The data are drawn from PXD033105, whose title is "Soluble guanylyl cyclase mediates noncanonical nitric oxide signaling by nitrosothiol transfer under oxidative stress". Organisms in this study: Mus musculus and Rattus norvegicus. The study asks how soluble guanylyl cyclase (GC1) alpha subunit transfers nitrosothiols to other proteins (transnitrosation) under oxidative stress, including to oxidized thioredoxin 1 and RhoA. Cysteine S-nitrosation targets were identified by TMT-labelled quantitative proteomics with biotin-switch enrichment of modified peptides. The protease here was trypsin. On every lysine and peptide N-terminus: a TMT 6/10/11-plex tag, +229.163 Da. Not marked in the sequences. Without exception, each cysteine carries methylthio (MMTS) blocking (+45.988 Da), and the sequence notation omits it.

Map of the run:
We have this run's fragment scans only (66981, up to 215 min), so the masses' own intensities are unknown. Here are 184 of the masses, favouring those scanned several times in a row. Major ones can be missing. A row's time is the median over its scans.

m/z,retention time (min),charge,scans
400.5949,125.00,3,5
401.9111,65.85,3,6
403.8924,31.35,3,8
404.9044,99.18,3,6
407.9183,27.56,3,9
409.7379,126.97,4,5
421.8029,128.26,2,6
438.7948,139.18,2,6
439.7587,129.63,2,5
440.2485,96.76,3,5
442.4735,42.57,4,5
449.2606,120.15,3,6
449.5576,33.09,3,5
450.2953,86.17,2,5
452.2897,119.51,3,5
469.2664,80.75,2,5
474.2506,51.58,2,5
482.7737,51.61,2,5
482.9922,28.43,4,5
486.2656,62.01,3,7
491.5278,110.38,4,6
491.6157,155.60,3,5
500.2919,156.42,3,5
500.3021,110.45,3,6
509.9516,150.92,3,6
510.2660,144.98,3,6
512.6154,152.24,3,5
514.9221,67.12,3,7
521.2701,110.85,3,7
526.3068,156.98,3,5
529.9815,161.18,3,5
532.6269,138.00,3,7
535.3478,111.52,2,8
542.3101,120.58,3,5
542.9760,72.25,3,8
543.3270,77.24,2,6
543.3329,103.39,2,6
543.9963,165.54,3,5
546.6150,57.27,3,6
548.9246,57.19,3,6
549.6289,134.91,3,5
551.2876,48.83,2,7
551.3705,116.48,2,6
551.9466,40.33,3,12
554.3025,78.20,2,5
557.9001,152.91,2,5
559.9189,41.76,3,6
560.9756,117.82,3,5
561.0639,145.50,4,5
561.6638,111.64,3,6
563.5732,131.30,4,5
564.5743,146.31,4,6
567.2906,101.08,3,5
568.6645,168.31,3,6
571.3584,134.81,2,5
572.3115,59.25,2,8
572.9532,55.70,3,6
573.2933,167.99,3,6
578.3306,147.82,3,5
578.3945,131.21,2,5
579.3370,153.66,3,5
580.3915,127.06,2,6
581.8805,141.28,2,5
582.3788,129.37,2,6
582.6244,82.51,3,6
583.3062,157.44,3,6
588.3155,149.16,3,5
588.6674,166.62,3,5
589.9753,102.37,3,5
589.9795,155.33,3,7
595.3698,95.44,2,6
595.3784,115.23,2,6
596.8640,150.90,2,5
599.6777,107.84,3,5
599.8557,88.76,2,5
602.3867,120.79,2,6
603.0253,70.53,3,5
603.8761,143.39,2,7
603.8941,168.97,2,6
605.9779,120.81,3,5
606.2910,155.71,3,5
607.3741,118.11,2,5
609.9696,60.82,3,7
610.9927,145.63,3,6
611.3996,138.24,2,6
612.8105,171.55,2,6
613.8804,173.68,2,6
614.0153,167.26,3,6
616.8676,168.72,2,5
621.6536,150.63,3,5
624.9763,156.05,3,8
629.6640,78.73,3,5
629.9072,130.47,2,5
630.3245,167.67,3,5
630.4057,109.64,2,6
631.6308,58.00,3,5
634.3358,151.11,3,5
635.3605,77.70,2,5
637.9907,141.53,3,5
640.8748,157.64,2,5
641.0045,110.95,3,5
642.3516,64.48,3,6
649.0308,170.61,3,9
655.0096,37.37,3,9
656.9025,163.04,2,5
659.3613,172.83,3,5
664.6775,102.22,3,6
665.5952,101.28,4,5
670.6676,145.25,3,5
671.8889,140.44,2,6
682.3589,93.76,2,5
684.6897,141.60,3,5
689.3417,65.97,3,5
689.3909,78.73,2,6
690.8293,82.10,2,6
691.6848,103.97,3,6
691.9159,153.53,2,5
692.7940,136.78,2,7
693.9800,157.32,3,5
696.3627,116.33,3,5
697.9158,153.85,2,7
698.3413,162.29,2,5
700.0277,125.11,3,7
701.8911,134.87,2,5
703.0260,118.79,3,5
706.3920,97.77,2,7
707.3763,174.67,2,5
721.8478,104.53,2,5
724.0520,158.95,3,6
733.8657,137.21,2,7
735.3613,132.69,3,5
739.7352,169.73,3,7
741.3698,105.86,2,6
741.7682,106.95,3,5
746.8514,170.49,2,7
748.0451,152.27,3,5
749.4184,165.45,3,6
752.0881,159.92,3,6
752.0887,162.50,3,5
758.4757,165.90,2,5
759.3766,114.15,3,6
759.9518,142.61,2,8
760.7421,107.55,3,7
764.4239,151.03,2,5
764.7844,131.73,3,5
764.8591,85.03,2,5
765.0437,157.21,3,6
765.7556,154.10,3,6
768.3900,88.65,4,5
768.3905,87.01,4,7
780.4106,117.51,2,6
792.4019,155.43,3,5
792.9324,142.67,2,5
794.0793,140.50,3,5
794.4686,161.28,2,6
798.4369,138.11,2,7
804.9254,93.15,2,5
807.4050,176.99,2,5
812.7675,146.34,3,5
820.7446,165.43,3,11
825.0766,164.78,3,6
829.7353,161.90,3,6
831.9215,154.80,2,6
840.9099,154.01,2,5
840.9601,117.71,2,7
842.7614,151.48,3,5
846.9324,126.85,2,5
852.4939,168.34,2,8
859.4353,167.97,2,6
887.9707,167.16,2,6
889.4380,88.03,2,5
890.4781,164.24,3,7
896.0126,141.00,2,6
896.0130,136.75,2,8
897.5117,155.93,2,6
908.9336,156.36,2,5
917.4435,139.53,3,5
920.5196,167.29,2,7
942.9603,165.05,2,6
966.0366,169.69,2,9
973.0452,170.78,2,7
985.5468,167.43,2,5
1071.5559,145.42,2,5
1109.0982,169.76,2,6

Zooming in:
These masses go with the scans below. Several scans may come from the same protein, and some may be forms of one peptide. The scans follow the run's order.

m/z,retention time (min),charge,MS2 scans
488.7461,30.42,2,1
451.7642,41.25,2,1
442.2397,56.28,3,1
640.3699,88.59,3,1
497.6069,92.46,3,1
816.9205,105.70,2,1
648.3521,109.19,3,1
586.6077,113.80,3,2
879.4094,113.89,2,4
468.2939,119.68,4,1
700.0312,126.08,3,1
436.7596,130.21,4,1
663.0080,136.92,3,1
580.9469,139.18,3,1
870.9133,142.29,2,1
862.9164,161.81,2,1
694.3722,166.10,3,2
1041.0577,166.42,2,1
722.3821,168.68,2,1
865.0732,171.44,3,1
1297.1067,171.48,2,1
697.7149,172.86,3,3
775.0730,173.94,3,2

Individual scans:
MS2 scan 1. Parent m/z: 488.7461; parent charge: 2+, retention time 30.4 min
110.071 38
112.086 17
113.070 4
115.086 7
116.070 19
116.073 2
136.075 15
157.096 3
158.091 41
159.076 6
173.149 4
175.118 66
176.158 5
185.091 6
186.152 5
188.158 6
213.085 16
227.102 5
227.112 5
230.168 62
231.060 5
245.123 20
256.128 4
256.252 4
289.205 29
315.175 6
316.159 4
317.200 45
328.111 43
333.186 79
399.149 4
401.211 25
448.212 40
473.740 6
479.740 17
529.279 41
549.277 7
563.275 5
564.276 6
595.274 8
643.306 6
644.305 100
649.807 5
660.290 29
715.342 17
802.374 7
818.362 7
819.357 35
Top candidate: SPDDASR
Reliability: secure
From: Alpha-enolase (Eno1, P04764, Rattus norvegicus)
Labelled peaks:
- 112.086: immonium R-NH3
- 158.091: y1-NH3
- 159.076: int. AS
- 175.118: y1
- 185.091: int. PD-CO
- 213.085: int. PD
- 230.168: intact tag
- 231.060: int. DD
- 245.123: y2-NH3
- 289.205: a1
- 315.175: y3-H2O
- 316.159: y3-NH3
- 317.200: b1
- 328.111: int. PDD
- 333.186: y3
- 399.149: int. PDDA
- 448.212: y4
- 479.740: prec-H2O(2+)
- 529.279: b3
- 644.305: b4
- 660.290: y6
- 715.342: b5
- 802.374: b6

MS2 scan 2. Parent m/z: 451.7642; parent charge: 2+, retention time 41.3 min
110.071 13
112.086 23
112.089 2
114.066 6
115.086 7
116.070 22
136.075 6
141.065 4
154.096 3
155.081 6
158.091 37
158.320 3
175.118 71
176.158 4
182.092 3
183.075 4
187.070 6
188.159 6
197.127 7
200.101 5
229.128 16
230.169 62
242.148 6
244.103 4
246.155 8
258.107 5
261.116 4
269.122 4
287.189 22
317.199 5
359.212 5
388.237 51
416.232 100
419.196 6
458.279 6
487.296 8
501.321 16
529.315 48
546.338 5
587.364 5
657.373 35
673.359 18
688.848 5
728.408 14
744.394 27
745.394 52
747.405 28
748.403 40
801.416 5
Top candidate: GEVAAAR
Reliability: secure
From: Uncharacterized protein (Gm9768, Q8C7P0, Mus musculus)
Labelled peaks:
- 112.086: immonium R-NH3
- 158.091: y1-NH3
- 175.118: y1
- 229.128: y2-NH3
- 230.169: intact tag
- 242.148: int. VAA
- 246.155: y2
- 287.189: b1
- 388.237: a2
- 416.232: b2
- 487.296: y5
- 657.373: b5
- 728.408: b6

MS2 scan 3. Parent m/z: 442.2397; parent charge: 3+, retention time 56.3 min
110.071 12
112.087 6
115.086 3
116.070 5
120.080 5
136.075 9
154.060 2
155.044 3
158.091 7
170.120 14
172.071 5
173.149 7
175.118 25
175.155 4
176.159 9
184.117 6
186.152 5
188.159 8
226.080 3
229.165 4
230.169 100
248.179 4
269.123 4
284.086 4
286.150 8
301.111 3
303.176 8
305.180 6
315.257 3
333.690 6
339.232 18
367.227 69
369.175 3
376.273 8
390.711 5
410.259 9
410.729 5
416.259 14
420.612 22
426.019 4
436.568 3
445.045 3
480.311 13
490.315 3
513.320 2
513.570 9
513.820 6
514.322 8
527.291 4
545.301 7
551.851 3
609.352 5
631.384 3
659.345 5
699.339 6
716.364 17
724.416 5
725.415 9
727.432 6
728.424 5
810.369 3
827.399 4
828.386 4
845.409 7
Top candidate: HLEGNELQR
Reliability: probable
From: Alpha-(1,6)-fucosyltransferase (Fut8, Q6EV76, Rattus norvegicus)
Labelled peaks:
- 110.071: immonium H
- 112.087: immonium R-NH3
- 158.091: y1-NH3
- 172.071: int. GN
- 175.118: y1
- 184.117: b1(2+)
- 230.169: intact tag
- 286.150: y2-NH3
- 301.111: int. EGN
- 303.176: y2
- 305.180: b3(2+)
- 333.690: b4(2+)
- 339.232: a1
- 367.227: b1
- 390.711: b5(2+)
- 416.259: y3
- 436.568: prec-NH3(3+)
- 480.311: b2
- 527.291: y4-H2O
- 545.301: y4
- 609.352: b3
- 659.345: y5
- 699.339: y6-NH3
- 716.364: y6
- 827.399: y7-H2O
- 828.386: y7-NH3
- 845.409: y7

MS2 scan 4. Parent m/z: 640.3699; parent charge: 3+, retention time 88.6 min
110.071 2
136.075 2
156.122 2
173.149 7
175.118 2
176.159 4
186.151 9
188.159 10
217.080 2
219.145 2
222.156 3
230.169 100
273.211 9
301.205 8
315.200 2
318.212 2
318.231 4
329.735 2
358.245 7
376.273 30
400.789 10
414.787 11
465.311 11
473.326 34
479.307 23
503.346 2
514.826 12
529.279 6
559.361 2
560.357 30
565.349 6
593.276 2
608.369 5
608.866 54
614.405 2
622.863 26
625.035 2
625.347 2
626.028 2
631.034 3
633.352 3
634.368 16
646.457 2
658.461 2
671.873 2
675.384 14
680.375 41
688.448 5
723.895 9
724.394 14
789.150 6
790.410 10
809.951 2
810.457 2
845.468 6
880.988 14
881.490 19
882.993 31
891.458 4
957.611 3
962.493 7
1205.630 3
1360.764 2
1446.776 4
Top candidate: AKGLEATDDSPK
Reliability: secure
From: Alanine--tRNA ligase, cytoplasmic (Aars1, P50475, Rattus norvegicus)
Labelled peaks:
- 217.080: int. TD
- 230.169: intact tag
- 273.211: a1
- 301.205: b1
- 329.735: b2(2+)
- 358.245: b3(2+)
- 376.273: y1
- 414.787: b4(2+)
- 473.326: y2
- 479.307: b5(2+)
- 514.826: b6(2+)
- 560.357: y3
- 565.349: b7(2+)
- 622.863: b8(2+)
- 634.368: prec-H2O(3+)
- 658.461: b2
- 675.384: y4
- 680.375: b9(2+)
- 723.895: b10(2+)
- 724.394: b10(2+) iso1
- 790.410: y5
- 809.951: y11(2+)
- 810.457: y11(2+) iso1
- 891.458: y6
- 957.611: b5
- 962.493: y7
- 1446.776: b10

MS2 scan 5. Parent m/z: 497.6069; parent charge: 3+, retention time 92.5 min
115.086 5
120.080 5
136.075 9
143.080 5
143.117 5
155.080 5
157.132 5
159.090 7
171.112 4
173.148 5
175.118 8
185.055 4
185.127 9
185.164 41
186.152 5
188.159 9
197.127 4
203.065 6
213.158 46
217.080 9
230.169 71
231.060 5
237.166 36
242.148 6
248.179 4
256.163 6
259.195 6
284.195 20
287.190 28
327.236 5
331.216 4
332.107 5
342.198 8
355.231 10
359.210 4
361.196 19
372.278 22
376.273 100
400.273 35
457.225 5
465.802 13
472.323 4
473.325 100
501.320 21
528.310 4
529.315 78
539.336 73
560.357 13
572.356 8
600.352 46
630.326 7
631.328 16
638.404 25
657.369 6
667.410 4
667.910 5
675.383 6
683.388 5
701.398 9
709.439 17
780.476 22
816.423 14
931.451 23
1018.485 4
Relative to scan 4, the neutral mass is about 428.29 Da lighter. Recurring here: that scan's y1, y2, y3 and y4. Shifted by that mass: scan 4's b5 to 529.315 (b3 here), b10 to 1018.485 (b8 here).
Top candidate: GLEATDDSPK
Reliability: secure
From: Alanine--tRNA ligase, cytoplasmic (Aars1, P50475, Rattus norvegicus)
Labelled peaks:
- 185.055: int. DS-H2O
- 203.065: int. DS
- 217.080: int. TD
- 230.169: intact tag
- 231.060: int. DD
- 237.166: y2(2+)
- 259.195: a1
- 287.190: b1
- 332.107: int. TDD
- 372.278: a2
- 376.273: y1
- 400.273: b2
- 473.325: y2
- 501.320: a3
- 529.315: b3
- 560.357: y3
- 572.356: a4
- 600.352: b4
- 657.369: y4-H2O
- 675.383: y4
- 683.388: b5-H2O
- 701.398: b5
- 816.423: b6
- 931.451: b7
- 1018.485: b8

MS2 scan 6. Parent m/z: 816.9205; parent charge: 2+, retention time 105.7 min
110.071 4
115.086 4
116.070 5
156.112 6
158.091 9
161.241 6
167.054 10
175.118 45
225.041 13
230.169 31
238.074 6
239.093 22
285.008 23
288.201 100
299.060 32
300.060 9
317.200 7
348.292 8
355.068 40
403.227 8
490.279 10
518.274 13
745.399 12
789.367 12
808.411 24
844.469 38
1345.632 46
Top candidate: SSNLNVPSSDDIR
Reliability: secure
From: Membrane magnesium transporter 2 (Mmgt2, Q6P719, Rattus norvegicus)
Labelled peaks:
- 158.091: y1-NH3
- 175.118: y1
- 230.169: intact tag
- 288.201: y2
- 317.200: b1
- 403.227: y3
- 490.279: a3
- 518.274: b3
- 745.399: b5
- 789.367: y7
- 808.411: prec-NH3(2+)
- 844.469: b6
- 1345.632: b11

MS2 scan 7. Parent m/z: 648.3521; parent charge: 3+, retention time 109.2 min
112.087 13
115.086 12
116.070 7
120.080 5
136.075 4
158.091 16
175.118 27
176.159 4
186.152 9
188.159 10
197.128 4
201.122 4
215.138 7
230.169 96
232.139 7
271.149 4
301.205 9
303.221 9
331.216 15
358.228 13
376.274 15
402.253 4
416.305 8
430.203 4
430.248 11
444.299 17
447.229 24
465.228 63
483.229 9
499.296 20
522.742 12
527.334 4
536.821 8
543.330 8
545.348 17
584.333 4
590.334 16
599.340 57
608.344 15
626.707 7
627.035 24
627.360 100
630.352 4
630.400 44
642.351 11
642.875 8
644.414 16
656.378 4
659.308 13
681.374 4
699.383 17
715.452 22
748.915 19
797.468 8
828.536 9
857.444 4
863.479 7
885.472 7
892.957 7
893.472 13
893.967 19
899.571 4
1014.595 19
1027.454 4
Top candidate: TITVALADGGRPDNTGR
Reliability: secure
From: Alanine--tRNA ligase, cytoplasmic (Aars1, P50475, Rattus norvegicus)
Labelled peaks:
- 112.087: immonium R-NH3
- 158.091: y1-NH3
- 175.118: y1
- 230.169: intact tag
- 232.139: y2
- 271.149: int. GGR
- 303.221: a1
- 331.216: b1
- 416.305: a2
- 430.203: y4-NH3
- 444.299: b2
- 447.229: y4
- 465.228: y9(2+)
- 483.229: int. RPDN
- 522.742: y10(2+)
- 527.334: b3-H2O
- 545.348: b3
- 642.351: prec-H2O(3+)
- 642.875: b11(2+)
- 644.414: b4
- 659.308: y6
- 715.452: b5
- 748.915: b13(2+)
- 828.536: b6
- 899.571: b7
- 1014.595: b8
- 1027.454: y10-NH3

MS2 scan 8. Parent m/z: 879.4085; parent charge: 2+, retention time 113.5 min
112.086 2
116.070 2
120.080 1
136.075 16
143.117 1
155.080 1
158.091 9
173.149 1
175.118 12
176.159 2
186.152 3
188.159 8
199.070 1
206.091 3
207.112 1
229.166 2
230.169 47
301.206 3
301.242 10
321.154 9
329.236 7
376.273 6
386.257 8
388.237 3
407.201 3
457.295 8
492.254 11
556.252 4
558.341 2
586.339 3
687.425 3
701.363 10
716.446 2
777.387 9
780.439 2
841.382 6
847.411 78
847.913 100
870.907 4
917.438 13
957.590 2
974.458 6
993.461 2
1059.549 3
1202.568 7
Top candidate: VGAEDTDGIDM(ox)AYR
Reliability: secure
From: Alanine--tRNA ligase, cytoplasmic (Aars1, P50475, Rattus norvegicus)
Labelled peaks:
- 112.086: immonium R-NH3
- 136.075: immonium Y
- 158.091: y1-NH3
- 175.118: y1
- 230.169: intact tag
- 301.242: a1
- 321.154: y2-NH3
- 329.236: b1
- 386.257: b2
- 457.295: b3
- 492.254: y4-CH4SO
- 556.252: y4
- 558.341: a4
- 586.339: b4
- 701.363: b5
- 777.387: y7-CH4SO
- 841.382: y7
- 847.411: prec-CH4SO(2+)
- 847.913: prec-CH4SO(2+) iso1
- 917.438: b7
- 974.458: b8
- 993.461: y9-CH4SO
- 1202.568: b10

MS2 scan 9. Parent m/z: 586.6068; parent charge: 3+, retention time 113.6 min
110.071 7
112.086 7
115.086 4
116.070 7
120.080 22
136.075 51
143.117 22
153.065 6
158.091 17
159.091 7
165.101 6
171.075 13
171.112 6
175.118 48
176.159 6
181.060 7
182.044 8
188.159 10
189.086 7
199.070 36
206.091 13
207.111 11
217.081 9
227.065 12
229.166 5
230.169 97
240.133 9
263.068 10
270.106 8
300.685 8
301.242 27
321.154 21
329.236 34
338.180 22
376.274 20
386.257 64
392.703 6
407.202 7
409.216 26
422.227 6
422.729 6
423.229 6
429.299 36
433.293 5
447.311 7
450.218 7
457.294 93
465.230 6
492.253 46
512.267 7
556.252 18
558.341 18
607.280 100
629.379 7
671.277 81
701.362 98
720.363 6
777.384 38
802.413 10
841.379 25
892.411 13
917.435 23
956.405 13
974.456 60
The same neutral mass as scan 8, at another charge and at about the same time. Recurring here: that scan's b2, b3, b5, b7, b8, y1, y4 and y7.
Top candidate: VGAEDTDGIDM(ox)AYR
Reliability: secure
From: Alanine--tRNA ligase, cytoplasmic (Aars1, P50475, Rattus norvegicus)
Labelled peaks:
- 112.086: immonium R-NH3
- 136.075: immonium Y
- 143.117: int. GI-CO
- 158.091: y1-NH3
- 171.112: int. GI
- 175.118: y1
- 189.086: int. DT-CO
- 199.070: int. DT-H2O
- 217.081: int. DT
- 230.169: intact tag
- 263.068: int. DM(ox)
- 301.242: a1
- 321.154: y2-NH3
- 329.236: b1
- 338.180: y2
- 386.257: b2
- 409.216: y3
- 429.299: a3
- 457.294: b3
- 492.253: y4-CH4SO
- 556.252: y4
- 607.280: y5-CH4SO
- 671.277: y5
- 701.362: b5
- 720.363: y6-CH4SO
- 777.384: y7-CH4SO
- 802.413: b6
- 841.379: y7
- 892.411: y8-CH4SO
- 917.435: b7
- 956.405: y8
- 974.456: b8

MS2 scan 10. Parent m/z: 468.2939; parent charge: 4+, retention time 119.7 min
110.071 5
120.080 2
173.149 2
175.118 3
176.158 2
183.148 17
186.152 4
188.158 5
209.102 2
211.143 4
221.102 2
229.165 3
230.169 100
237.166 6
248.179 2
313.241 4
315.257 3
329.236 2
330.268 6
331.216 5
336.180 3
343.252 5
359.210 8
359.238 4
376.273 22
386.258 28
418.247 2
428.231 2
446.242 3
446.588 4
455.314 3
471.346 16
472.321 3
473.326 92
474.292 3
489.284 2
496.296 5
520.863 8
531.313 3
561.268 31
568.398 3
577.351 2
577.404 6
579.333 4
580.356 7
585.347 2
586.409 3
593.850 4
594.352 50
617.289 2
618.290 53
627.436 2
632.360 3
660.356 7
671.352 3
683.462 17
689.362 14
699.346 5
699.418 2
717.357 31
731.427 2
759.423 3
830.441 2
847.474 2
Top candidate: ESDGVLKPLPK
Reliability: secure
From: Alanine--tRNA ligase, cytoplasmic (Aars1, P50475, Rattus norvegicus)
Labelled peaks:
- 183.148: int. PL-CO
- 211.143: int. PL
- 230.169: intact tag
- 237.166: y2(2+)
- 331.216: a1
- 359.210: b1
- 376.273: y1
- 418.247: a2
- 428.231: b2-H2O
- 446.242: b2
- 455.314: y2-H2O
- 471.346: int. LK
- 473.326: y2
- 520.863: y5(2+)
- 561.268: b3
- 568.398: y3-H2O
- 577.404: y6(2+)
- 585.347: b7-H2O(2+)
- 586.409: y3
- 594.352: b7(2+)
- 618.290: b4
- 627.436: int. GVLK
- 683.462: y4
- 689.362: a5
- 699.346: b5-H2O
- 699.418: b9(2+)
- 717.357: b5
- 830.441: b6

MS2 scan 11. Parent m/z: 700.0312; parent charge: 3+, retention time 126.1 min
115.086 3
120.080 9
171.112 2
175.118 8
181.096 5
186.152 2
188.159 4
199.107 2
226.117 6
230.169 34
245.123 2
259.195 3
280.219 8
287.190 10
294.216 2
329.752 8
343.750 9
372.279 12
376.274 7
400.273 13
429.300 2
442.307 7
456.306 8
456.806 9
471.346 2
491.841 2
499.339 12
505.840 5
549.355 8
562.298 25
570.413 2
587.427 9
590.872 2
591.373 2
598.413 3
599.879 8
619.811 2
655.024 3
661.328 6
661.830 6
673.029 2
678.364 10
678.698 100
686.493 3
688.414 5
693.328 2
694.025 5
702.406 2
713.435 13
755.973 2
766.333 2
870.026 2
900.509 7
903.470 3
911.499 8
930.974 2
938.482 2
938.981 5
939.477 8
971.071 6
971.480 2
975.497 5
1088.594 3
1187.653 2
Top candidate: GLVVDM(ox)DGFEEERK
Reliability: secure
From: Alanine--tRNA ligase, cytoplasmic (Aars1, P50475, Rattus norvegicus)
Labelled peaks:
- 120.080: immonium F
- 230.169: intact tag
- 259.195: a1
- 287.190: b1
- 372.279: a2
- 376.274: y1
- 400.273: b2
- 471.346: a3
- 499.339: b3
- 562.298: y7(2+)
- 570.413: a4
- 598.413: b4
- 619.811: y8(2+)
- 661.328: y9-CH4SO(2+)
- 661.830: y9-CH4SO(2+) iso1
- 678.698: prec-CH4SO(3+)
- 693.328: y9(2+)
- 694.025: prec-H2O(3+)
- 713.435: b5
- 911.499: b7-CH4SO
- 975.497: b7

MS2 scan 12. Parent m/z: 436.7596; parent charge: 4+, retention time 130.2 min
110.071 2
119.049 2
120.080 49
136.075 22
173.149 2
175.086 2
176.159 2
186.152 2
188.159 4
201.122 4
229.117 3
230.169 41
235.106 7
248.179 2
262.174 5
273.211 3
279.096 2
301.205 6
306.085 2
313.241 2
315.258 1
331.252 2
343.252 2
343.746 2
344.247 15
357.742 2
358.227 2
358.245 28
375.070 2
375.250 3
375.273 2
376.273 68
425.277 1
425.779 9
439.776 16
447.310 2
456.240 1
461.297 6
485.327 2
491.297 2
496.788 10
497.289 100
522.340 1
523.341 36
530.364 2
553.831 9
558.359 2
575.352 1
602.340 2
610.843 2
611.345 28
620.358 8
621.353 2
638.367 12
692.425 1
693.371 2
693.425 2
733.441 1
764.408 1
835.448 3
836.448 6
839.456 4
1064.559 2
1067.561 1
Top candidate: AGKYDLDFK
Reliability: secure
From: Alpha-enolase (Eno1, P04764, Rattus norvegicus)
Labelled peaks:
- 120.080: immonium F
- 136.075: immonium Y
- 201.122: int. DL-CO
- 229.117: int. DL
- 230.169: intact tag
- 262.174: y2(2+)
- 273.211: a1
- 279.096: int. YD
- 301.205: b1
- 358.227: b2
- 358.245: b3(2+)
- 376.273: y1
- 439.776: b4(2+)
- 497.289: b5(2+)
- 523.341: y2
- 553.831: b6(2+)
- 602.340: b7-H2O(2+)
- 611.345: b7(2+)
- 620.358: y3-H2O
- 638.367: y3
- 693.371: int. GKYD
- 733.441: y4-H2O

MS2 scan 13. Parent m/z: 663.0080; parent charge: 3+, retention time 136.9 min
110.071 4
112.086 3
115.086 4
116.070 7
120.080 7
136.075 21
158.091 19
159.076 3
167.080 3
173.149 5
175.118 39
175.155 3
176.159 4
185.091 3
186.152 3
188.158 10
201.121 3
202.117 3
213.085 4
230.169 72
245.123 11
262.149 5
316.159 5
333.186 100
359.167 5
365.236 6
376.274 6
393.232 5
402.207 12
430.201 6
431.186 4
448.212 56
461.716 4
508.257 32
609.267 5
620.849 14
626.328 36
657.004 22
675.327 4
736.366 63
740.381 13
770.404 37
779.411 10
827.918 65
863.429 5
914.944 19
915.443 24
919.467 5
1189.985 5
Compared with scan 1, the neutral mass is about 1010.52 Da heavier. Shared peaks include scan 1's y1, y3 and y4.
Top candidate: YDLDFKSPDDASR
Reliability: secure
From: Alpha-enolase (Eno1, P04764, Rattus norvegicus)
Labelled peaks:
- 112.086: immonium R-NH3
- 120.080: immonium F
- 136.075: immonium Y
- 158.091: y1-NH3
- 159.076: int. AS
- 167.080: int. SP-H2O
- 175.118: y1
- 185.091: int. SP
- 213.085: int. PD
- 230.169: intact tag
- 245.123: y2-NH3
- 262.149: y2
- 316.159: y3-NH3
- 333.186: y3
- 365.236: a1
- 393.232: b1
- 430.201: y4-H2O
- 431.186: y4-NH3
- 448.212: y4
- 508.257: b2
- 620.849: b6(2+)
- 626.328: y9(2+)
- 657.004: prec-H2O(3+)
- 675.327: y10-NH3(2+)
- 736.366: b4
- 740.381: y11(2+)
- 770.404: b9(2+)
- 827.918: b10(2+)
- 863.429: b11(2+)

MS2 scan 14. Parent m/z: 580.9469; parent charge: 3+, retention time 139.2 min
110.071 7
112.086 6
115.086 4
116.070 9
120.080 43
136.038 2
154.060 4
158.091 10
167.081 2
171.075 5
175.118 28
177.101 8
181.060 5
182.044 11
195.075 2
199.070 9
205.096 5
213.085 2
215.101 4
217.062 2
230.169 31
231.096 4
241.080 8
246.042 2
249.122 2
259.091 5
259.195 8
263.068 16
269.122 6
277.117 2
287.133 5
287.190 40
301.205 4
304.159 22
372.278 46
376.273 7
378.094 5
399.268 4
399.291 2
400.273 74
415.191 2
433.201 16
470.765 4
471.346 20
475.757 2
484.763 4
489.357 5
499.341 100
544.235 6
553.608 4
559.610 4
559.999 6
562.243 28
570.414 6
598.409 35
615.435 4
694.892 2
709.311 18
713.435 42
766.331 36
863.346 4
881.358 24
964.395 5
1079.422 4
Against scan 11, the neutral mass is about 357.25 Da lighter. Shared peaks include scan 11's b1, b2, b3, b4 and b5.
Top candidate: GLVVDM(ox)DGFEEER
Reliability: secure
From: Alanine--tRNA ligase, cytoplasmic (Aars1, P50475, Rattus norvegicus)
Labelled peaks:
- 112.086: immonium R-NH3
- 120.080: immonium F
- 158.091: y1-NH3
- 175.118: y1
- 177.101: int. GF-CO
- 205.096: int. GF
- 215.101: int. VD
- 230.169: intact tag
- 231.096: int. EE-CO
- 241.080: int. EE-H2O
- 249.122: int. FE-CO
- 259.091: int. EE
- 259.195: a1
- 263.068: int. DM(ox)
- 277.117: int. FE
- 287.133: y2-NH3
- 287.190: b1
- 304.159: y2
- 372.278: a2
- 378.094: int. DM(ox)D
- 400.273: b2
- 415.191: y3-H2O
- 433.201: y3
- 471.346: a3
- 499.341: b3
- 544.235: y4-H2O
- 559.610: prec-CH4SO(3+)
- 562.243: y4
- 570.414: a4
- 598.409: b4
- 709.311: y5
- 713.435: b5
- 766.331: y6
- 863.346: y7-H2O
- 881.358: y7
- 964.395: y8-CH4SO
- 1079.422: y9-CH4SO

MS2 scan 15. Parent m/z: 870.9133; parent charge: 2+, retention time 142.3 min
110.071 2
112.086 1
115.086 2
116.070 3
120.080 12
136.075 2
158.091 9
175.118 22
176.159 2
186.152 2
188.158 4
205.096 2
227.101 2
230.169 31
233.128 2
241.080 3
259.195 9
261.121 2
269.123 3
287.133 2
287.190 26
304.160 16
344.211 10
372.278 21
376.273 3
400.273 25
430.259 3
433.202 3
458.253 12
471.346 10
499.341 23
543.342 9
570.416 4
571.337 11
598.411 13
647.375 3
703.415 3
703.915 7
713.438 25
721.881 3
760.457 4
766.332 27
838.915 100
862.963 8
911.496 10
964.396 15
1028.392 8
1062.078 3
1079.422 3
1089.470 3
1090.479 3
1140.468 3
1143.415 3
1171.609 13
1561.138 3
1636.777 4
The same neutral mass as scan 14, in a different charge state, but 3 min later. Recurring here: that scan's b2, b3, b4, b5, y1, y2, y3 and y6.
Top candidate: GLVVDM(ox)DGFEEER
Reliability: secure
From: Alanine--tRNA ligase, cytoplasmic (Aars1, P50475, Rattus norvegicus)
Labelled peaks:
- 112.086: immonium R-NH3
- 120.080: immonium F
- 158.091: y1-NH3
- 175.118: y1
- 205.096: int. GF
- 230.169: intact tag
- 259.195: a1
- 287.133: y2-NH3
- 287.190: b1
- 304.160: y2
- 372.278: a2
- 400.273: b2
- 433.202: y3
- 471.346: a3
- 499.341: b3
- 570.416: a4
- 598.411: b4
- 713.438: b5
- 766.332: y6
- 838.915: prec-CH4SO(2+)
- 911.496: b7-CH4SO
- 964.396: y8-CH4SO
- 1028.392: y8
- 1079.422: y9-CH4SO
- 1143.415: y9

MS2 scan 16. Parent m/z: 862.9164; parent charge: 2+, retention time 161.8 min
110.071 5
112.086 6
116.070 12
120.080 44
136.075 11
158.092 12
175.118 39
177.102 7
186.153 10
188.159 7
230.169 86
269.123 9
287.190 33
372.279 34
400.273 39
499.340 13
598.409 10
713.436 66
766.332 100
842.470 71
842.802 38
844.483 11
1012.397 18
Against scan 15, the neutral mass is about 15.99 Da lighter. The peaks in common include that scan's b1, b2, b3, b4, b5, y1 and y6. Moved by the same mass: scan 15's y8 to 1012.397.
Top candidate: GLVVDMDGFEEER
Reliability: secure
From: Alanine--tRNA ligase, cytoplasmic (Aars1, P50475, Rattus norvegicus)
Labelled peaks:
- 112.086: immonium R-NH3
- 120.080: immonium F
- 158.092: y1-NH3
- 175.118: y1
- 230.169: intact tag
- 287.190: b1
- 372.279: a2
- 400.273: b2
- 499.340: b3
- 598.409: b4
- 713.436: b5
- 766.332: y6
- 844.483: b6
- 1012.397: y8

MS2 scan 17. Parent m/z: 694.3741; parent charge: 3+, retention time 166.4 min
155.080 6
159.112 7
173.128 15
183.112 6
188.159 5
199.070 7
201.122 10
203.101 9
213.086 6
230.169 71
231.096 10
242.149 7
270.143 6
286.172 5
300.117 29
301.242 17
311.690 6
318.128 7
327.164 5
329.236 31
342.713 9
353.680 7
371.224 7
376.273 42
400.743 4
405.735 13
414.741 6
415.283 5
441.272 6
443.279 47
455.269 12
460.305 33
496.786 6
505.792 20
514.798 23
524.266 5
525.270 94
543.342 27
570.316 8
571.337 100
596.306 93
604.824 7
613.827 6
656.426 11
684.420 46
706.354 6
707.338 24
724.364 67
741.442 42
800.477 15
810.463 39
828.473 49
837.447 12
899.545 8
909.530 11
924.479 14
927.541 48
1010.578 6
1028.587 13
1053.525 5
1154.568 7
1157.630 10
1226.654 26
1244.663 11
Top candidate: VNQIGSVTESLQACK
Reliability: uncertain
Lower-ranked matches: VNQIGSVTESIQACK, uncertain
The I/L forms fit the peaks equally well.
From: Alpha-enolase (Eno1, P04764, Rattus norvegicus) (or a close relative)
Labelled peaks, taking the likeliest candidate:
- 173.128: int. VT-CO
- 183.112: int. VT-H2O
- 201.122: int. VT
- 203.101: int. TE-CO
- 213.086: int. TE-H2O
- 230.169: intact tag
- 231.096: int. TE
- 242.149: int. QI
- 300.117: int. TES-H2O
- 301.242: a1
- 318.128: int. TES
- 329.236: b1
- 376.273: y1
- 415.283: a2
- 443.279: b2
- 525.270: y2
- 543.342: a3
- 571.337: b3
- 596.306: y3
- 656.426: a4
- 684.420: b4
- 706.354: y4-H2O
- 707.338: y4-NH3
- 724.364: y4
- 741.442: b5
- 800.477: a6
- 810.463: b6-H2O
- 828.473: b6
- 837.447: y5
- 899.545: a7
- 909.530: b7-H2O
- 924.479: y6
- 927.541: b7
- 1010.578: b8-H2O
- 1028.587: b8
- 1053.525: y7
- 1154.568: y8
- 1157.630: b9
- 1226.654: b10-H2O
- 1244.663: b10

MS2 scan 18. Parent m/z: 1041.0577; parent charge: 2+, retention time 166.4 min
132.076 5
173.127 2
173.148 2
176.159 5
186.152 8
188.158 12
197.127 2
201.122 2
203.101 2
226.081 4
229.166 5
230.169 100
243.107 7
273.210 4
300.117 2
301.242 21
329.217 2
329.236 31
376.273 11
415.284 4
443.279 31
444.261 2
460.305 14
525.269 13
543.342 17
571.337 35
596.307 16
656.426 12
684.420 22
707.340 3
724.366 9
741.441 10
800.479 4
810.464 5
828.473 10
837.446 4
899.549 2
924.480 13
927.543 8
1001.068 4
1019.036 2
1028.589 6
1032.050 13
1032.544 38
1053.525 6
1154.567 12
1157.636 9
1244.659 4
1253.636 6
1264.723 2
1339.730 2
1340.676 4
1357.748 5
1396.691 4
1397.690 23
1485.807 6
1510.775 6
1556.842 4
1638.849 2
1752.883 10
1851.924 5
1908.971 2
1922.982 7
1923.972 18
Top candidate: VNQIGSVTESLQACK
Reliability: uncertain
Lower-ranked matches: VNQIGSVTESIQACK, uncertain
The I/L forms fit the peaks equally well.
From: Alpha-enolase (Eno1, P04764, Rattus norvegicus) (or a close relative)
Labelled peaks, taking the likeliest candidate:
- 173.127: int. VT-CO
- 201.122: int. VT
- 230.169: intact tag
- 243.107: int. NQ
- 301.242: a1
- 329.236: b1
- 376.273: y1
- 415.284: a2
- 443.279: b2
- 525.269: y2
- 543.342: a3
- 571.337: b3
- 596.307: y3
- 656.426: a4
- 684.420: b4
- 707.340: y4-NH3
- 724.366: y4
- 741.441: b5
- 800.479: a6
- 810.464: b6-H2O
- 828.473: b6
- 837.446: y5
- 899.549: a7
- 924.480: y6
- 927.543: b7
- 1028.589: b8
- 1032.050: prec-H2O(2+)
- 1032.544: prec-NH3(2+)
- 1053.525: y7
- 1154.567: y8
- 1157.636: b9
- 1244.659: b10
- 1253.636: y9
- 1339.730: b11-H2O
- 1340.676: y10
- 1357.748: b11
- 1397.690: y11
- 1485.807: b12
- 1510.775: y12
- 1556.842: b13
- 1752.883: y14

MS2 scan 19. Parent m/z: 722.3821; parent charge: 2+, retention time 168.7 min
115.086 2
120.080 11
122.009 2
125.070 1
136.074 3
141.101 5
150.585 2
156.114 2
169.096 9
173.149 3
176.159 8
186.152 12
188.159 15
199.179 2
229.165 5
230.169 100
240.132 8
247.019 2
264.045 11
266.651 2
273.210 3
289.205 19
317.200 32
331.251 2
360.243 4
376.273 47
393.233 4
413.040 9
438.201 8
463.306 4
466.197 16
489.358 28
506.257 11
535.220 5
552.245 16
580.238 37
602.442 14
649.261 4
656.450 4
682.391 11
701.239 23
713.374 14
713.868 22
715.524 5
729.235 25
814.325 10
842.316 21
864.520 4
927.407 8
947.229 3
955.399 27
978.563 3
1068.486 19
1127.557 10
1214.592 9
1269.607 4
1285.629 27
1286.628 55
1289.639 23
Top candidate: SCNCLLLK
Reliability: secure
From: Alpha-enolase (Eno1, P04764, Rattus norvegicus)
Labelled peaks:
- 230.169: intact tag
- 264.045: int. CN
- 289.205: a1
- 317.200: b1
- 376.273: y1
- 413.040: int. CNC
- 438.201: a2
- 466.197: b2
- 489.358: y2
- 552.245: a3
- 580.238: b3
- 602.442: y3
- 701.239: a4
- 713.374: prec-H2O(2+)
- 713.868: prec-NH3(2+)
- 715.524: y4
- 729.235: b4
- 814.325: a5
- 842.316: b5
- 864.520: y5
- 927.407: a6
- 955.399: b6
- 978.563: y6
- 1068.486: b7
- 1127.557: y7

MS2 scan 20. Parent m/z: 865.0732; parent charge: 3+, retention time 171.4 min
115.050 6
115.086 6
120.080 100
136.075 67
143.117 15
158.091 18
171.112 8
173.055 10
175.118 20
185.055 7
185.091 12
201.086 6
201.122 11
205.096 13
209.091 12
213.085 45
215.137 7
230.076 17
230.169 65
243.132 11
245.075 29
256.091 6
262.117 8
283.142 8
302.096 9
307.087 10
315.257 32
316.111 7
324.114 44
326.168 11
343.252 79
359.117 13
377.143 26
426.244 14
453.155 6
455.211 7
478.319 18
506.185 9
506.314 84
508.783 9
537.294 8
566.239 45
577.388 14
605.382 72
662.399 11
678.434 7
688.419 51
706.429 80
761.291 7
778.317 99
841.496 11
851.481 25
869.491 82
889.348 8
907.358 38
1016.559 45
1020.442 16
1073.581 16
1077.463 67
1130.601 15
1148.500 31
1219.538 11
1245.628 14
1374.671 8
Top candidate: LYVTYFGGDEAAGLEPDLECR
Reliability: secure
From: Alanine--tRNA ligase, cytoplasmic (Aars1, P50475, Rattus norvegicus)
Labelled peaks:
- 115.050: int. GG
- 120.080: immonium F
- 136.075: immonium Y
- 143.117: int. GL-CO
- 158.091: y1-NH3
- 171.112: int. GL
- 173.055: int. GD
- 175.118: y1
- 185.091: int. PD-CO
- 201.086: int. EA
- 201.122: int. VT
- 205.096: int. FG
- 213.085: int. PD
- 215.137: int. LE-CO
- 230.076: int. GGD
- 230.169: intact tag
- 243.132: int. LE
- 245.075: int. DE
- 262.117: int. FGG
- 302.096: int. GDE
- 307.087: y2-NH3
- 315.257: a1
- 316.111: int. DEA
- 324.114: y2
- 326.168: int. PDL
- 343.252: b1
- 359.117: int. GGDE
- 377.143: int. FGGD
- 453.155: y3
- 455.211: int. LEPD
- 478.319: a2
- 506.314: b2
- 566.239: y4
- 577.388: a3
- 605.382: b3
- 678.434: a4
- 688.419: b4-H2O
- 706.429: b4
- 761.291: y6-NH3
- 778.317: y6
- 841.496: a5
- 851.481: b5-H2O
- 869.491: b5
- 889.348: y7-H2O
- 907.358: y7
- 1016.559: b6
- 1020.442: y8
- 1073.581: b7
- 1077.463: y9
- 1130.601: b8
- 1148.500: y10
- 1219.538: y11
- 1245.628: b9
- 1374.671: b10

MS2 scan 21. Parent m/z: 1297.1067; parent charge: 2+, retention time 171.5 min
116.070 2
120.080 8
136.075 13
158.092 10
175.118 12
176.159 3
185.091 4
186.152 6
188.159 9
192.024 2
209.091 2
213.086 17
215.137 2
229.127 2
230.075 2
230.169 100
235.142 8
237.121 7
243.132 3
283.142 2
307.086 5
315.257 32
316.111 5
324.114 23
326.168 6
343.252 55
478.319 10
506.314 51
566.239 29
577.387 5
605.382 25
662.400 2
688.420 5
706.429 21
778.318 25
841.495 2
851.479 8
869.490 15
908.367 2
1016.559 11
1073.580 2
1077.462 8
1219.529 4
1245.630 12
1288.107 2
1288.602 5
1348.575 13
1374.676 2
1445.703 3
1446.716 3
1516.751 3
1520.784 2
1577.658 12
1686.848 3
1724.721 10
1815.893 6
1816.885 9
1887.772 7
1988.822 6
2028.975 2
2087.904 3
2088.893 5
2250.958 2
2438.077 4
The same neutral mass as scan 20, at another charge and at about the same time. Shared peaks include scan 20's b9, b10, y1, y2, y4, y6, y9 and y11.
Top candidate: LYVTYFGGDEAAGLEPDLECR
Reliability: secure
From: Alanine--tRNA ligase, cytoplasmic (Aars1, P50475, Rattus norvegicus)
Labelled peaks:
- 120.080: immonium F
- 136.075: immonium Y
- 158.092: y1-NH3
- 175.118: y1
- 185.091: int. PD-CO
- 213.086: int. PD
- 215.137: int. LE-CO
- 230.075: int. GGD
- 230.169: intact tag
- 243.132: int. LE
- 307.086: y2-NH3
- 315.257: a1
- 316.111: int. DEA
- 324.114: y2
- 326.168: int. PDL
- 343.252: b1
- 478.319: a2
- 506.314: b2
- 566.239: y4
- 577.387: a3
- 605.382: b3
- 688.420: b4-H2O
- 706.429: b4
- 778.318: y6
- 841.495: a5
- 851.479: b5-H2O
- 869.490: b5
- 1016.559: b6
- 1073.580: b7
- 1077.462: y9
- 1219.529: y11
- 1245.630: b9
- 1288.107: prec-H2O(2+)
- 1288.602: prec-NH3(2+)
- 1348.575: y12
- 1374.676: b10
- 1445.703: b11
- 1446.716: b11 iso1
- 1516.751: b12
- 1577.658: y15
- 1686.848: b14
- 1724.721: y16
- 1815.893: b15
- 1816.885: b15 iso1
- 1887.772: y17
- 1988.822: y18
- 2087.904: y19
- 2088.893: y19 iso1
- 2250.958: y20

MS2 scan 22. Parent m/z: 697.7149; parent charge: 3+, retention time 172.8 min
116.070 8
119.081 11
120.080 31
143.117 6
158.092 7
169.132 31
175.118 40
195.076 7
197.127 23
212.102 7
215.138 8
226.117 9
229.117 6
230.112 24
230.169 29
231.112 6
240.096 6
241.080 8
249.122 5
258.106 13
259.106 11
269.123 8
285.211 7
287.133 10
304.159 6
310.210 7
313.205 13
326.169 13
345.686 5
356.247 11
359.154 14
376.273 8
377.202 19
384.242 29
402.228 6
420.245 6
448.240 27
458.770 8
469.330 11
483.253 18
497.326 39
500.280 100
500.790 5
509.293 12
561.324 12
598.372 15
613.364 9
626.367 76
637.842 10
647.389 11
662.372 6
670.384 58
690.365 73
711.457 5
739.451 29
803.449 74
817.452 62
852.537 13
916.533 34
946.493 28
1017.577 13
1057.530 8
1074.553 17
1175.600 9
Top candidate: M(ox)ALELLTQEFGIPVER
Reliability: secure
From: Alanine--tRNA ligase, cytoplasmic (Aars1, P50475, Rattus norvegicus)
Labelled peaks:
- 120.080: immonium F
- 158.092: y1-NH3
- 169.132: int. PV-CO
- 175.118: y1
- 197.127: int. PV
- 212.102: int. TQ-H2O
- 215.138: int. LT
- 229.117: int. VE
- 230.112: int. TQ
- 230.169: intact tag
- 240.096: int. QE-H2O
- 258.106: int. QE
- 287.133: y2-NH3
- 304.159: y2
- 310.210: int. IPV
- 326.169: int. PVE
- 359.154: int. TQE
- 377.202: b1
- 384.242: b2-CH4SO
- 420.245: a2
- 448.240: b2
- 483.253: y4-NH3
- 497.326: b3-CH4SO
- 500.280: y4
- 561.324: b3
- 613.364: y5
- 626.367: b4-CH4SO
- 662.372: a4
- 670.384: y6
- 690.365: b4
- 739.451: b5-CH4SO
- 803.449: b5
- 817.452: y7
- 852.537: b6-CH4SO
- 916.533: b6
- 946.493: y8
- 1017.577: b7
- 1057.530: y9-NH3
- 1074.553: y9
- 1175.600: y10

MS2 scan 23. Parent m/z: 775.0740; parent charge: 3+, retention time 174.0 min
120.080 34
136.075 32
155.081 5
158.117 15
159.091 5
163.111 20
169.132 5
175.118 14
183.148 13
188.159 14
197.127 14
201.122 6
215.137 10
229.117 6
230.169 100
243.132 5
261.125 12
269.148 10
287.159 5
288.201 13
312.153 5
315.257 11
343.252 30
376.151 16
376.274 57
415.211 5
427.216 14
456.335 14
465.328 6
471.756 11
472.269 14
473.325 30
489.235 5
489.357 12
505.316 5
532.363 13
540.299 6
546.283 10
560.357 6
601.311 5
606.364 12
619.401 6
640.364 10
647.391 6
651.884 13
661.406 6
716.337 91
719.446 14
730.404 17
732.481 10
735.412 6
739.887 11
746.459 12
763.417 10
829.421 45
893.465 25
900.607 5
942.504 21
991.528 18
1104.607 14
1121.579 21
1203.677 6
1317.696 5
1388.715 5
Top candidate: GAGGEDLIM(ox)LDIYAIEELR
Reliability: probable
From: Alanine--tRNA ligase, cytoplasmic (Aars1, P50475, Rattus norvegicus)
Labelled peaks:
- 136.075: immonium Y
- 175.118: y1
- 230.169: intact tag
- 288.201: y2
- 376.151: int. M(ox)LD
- 472.269: b4
- 489.235: int. DLIM(ox)
- 546.283: y4
- 601.311: b5
- 716.337: b6
- 730.404: y6
- 829.421: b7
- 893.465: y7
- 942.504: b8
- 1121.579: y9
- 1317.696: y11-CH4SO
Probably mixed in: LGFSEVELVQM(ox)VVDGVK/3 at m/z 775.10, with y1 376.274, y3 532.363, y4 647.391, y5 746.459, b5 763.417, b7 991.528, b8 1104.607, b9 1203.677

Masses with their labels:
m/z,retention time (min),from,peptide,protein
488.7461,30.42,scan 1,SPDDASR,Eno1
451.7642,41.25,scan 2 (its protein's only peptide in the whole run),GEVAAAR,Uncharacterized protein (Q8C7P0) (rests on one peptide)
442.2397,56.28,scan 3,HLEGNELQR,Fut8
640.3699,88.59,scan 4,AKGLEATDDSPK,Aars1
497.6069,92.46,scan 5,GLEATDDSPK,Aars1
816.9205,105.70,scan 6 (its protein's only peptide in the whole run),SSNLNVPSSDDIR,Mmgt2 (rests on one peptide)
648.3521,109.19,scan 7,TITVALADGGRPDNTGR,Aars1
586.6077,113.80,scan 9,VGAEDTDGIDM(ox)AYR,Aars1
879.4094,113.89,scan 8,VGAEDTDGIDM(ox)AYR,Aars1
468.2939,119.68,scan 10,ESDGVLKPLPK,Aars1
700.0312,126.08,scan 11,GLVVDM(ox)DGFEEERK,Aars1
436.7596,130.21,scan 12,AGKYDLDFK,Eno1
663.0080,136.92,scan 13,YDLDFKSPDDASR,Eno1
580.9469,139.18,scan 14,GLVVDM(ox)DGFEEER,Aars1
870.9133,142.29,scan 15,GLVVDM(ox)DGFEEER,Aars1
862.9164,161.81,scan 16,GLVVDMDGFEEER,Aars1
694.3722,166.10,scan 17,VNQIGSVTESLQACK (I or L uncertain),Eno1 (or a close relative)
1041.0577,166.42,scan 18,VNQIGSVTESLQACK (I or L uncertain),Eno1 (or a close relative)
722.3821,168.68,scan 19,SCNCLLLK,Eno1
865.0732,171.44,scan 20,LYVTYFGGDEAAGLEPDLECR,Aars1
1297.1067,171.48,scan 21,LYVTYFGGDEAAGLEPDLECR,Aars1
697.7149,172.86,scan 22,M(ox)ALELLTQEFGIPVER,Aars1
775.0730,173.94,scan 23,GAGGEDLIM(ox)LDIYAIEELR,Aars1

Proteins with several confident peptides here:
- Scans 1, 12, 13, 17, 18 and 19: 5 peptides of Alpha-enolase (Eno1, P04764, Rattus norvegicus). These scans cover residues 254-269 and 336-358 of its 434 residues. 1 of the peptides could also come from a close relative.
- Scans 4, 5, 7, 8, 9, 10, 11, 14, 15, 16, 20, 21, 22 and 23: 10 peptides of Alanine--tRNA ligase, cytoplasmic (Aars1, P50475, Rattus norvegicus). These scans cover residues 117-153, 225-235, 283-296, 304-320, 433-446 and 456-486 of its 968 residues.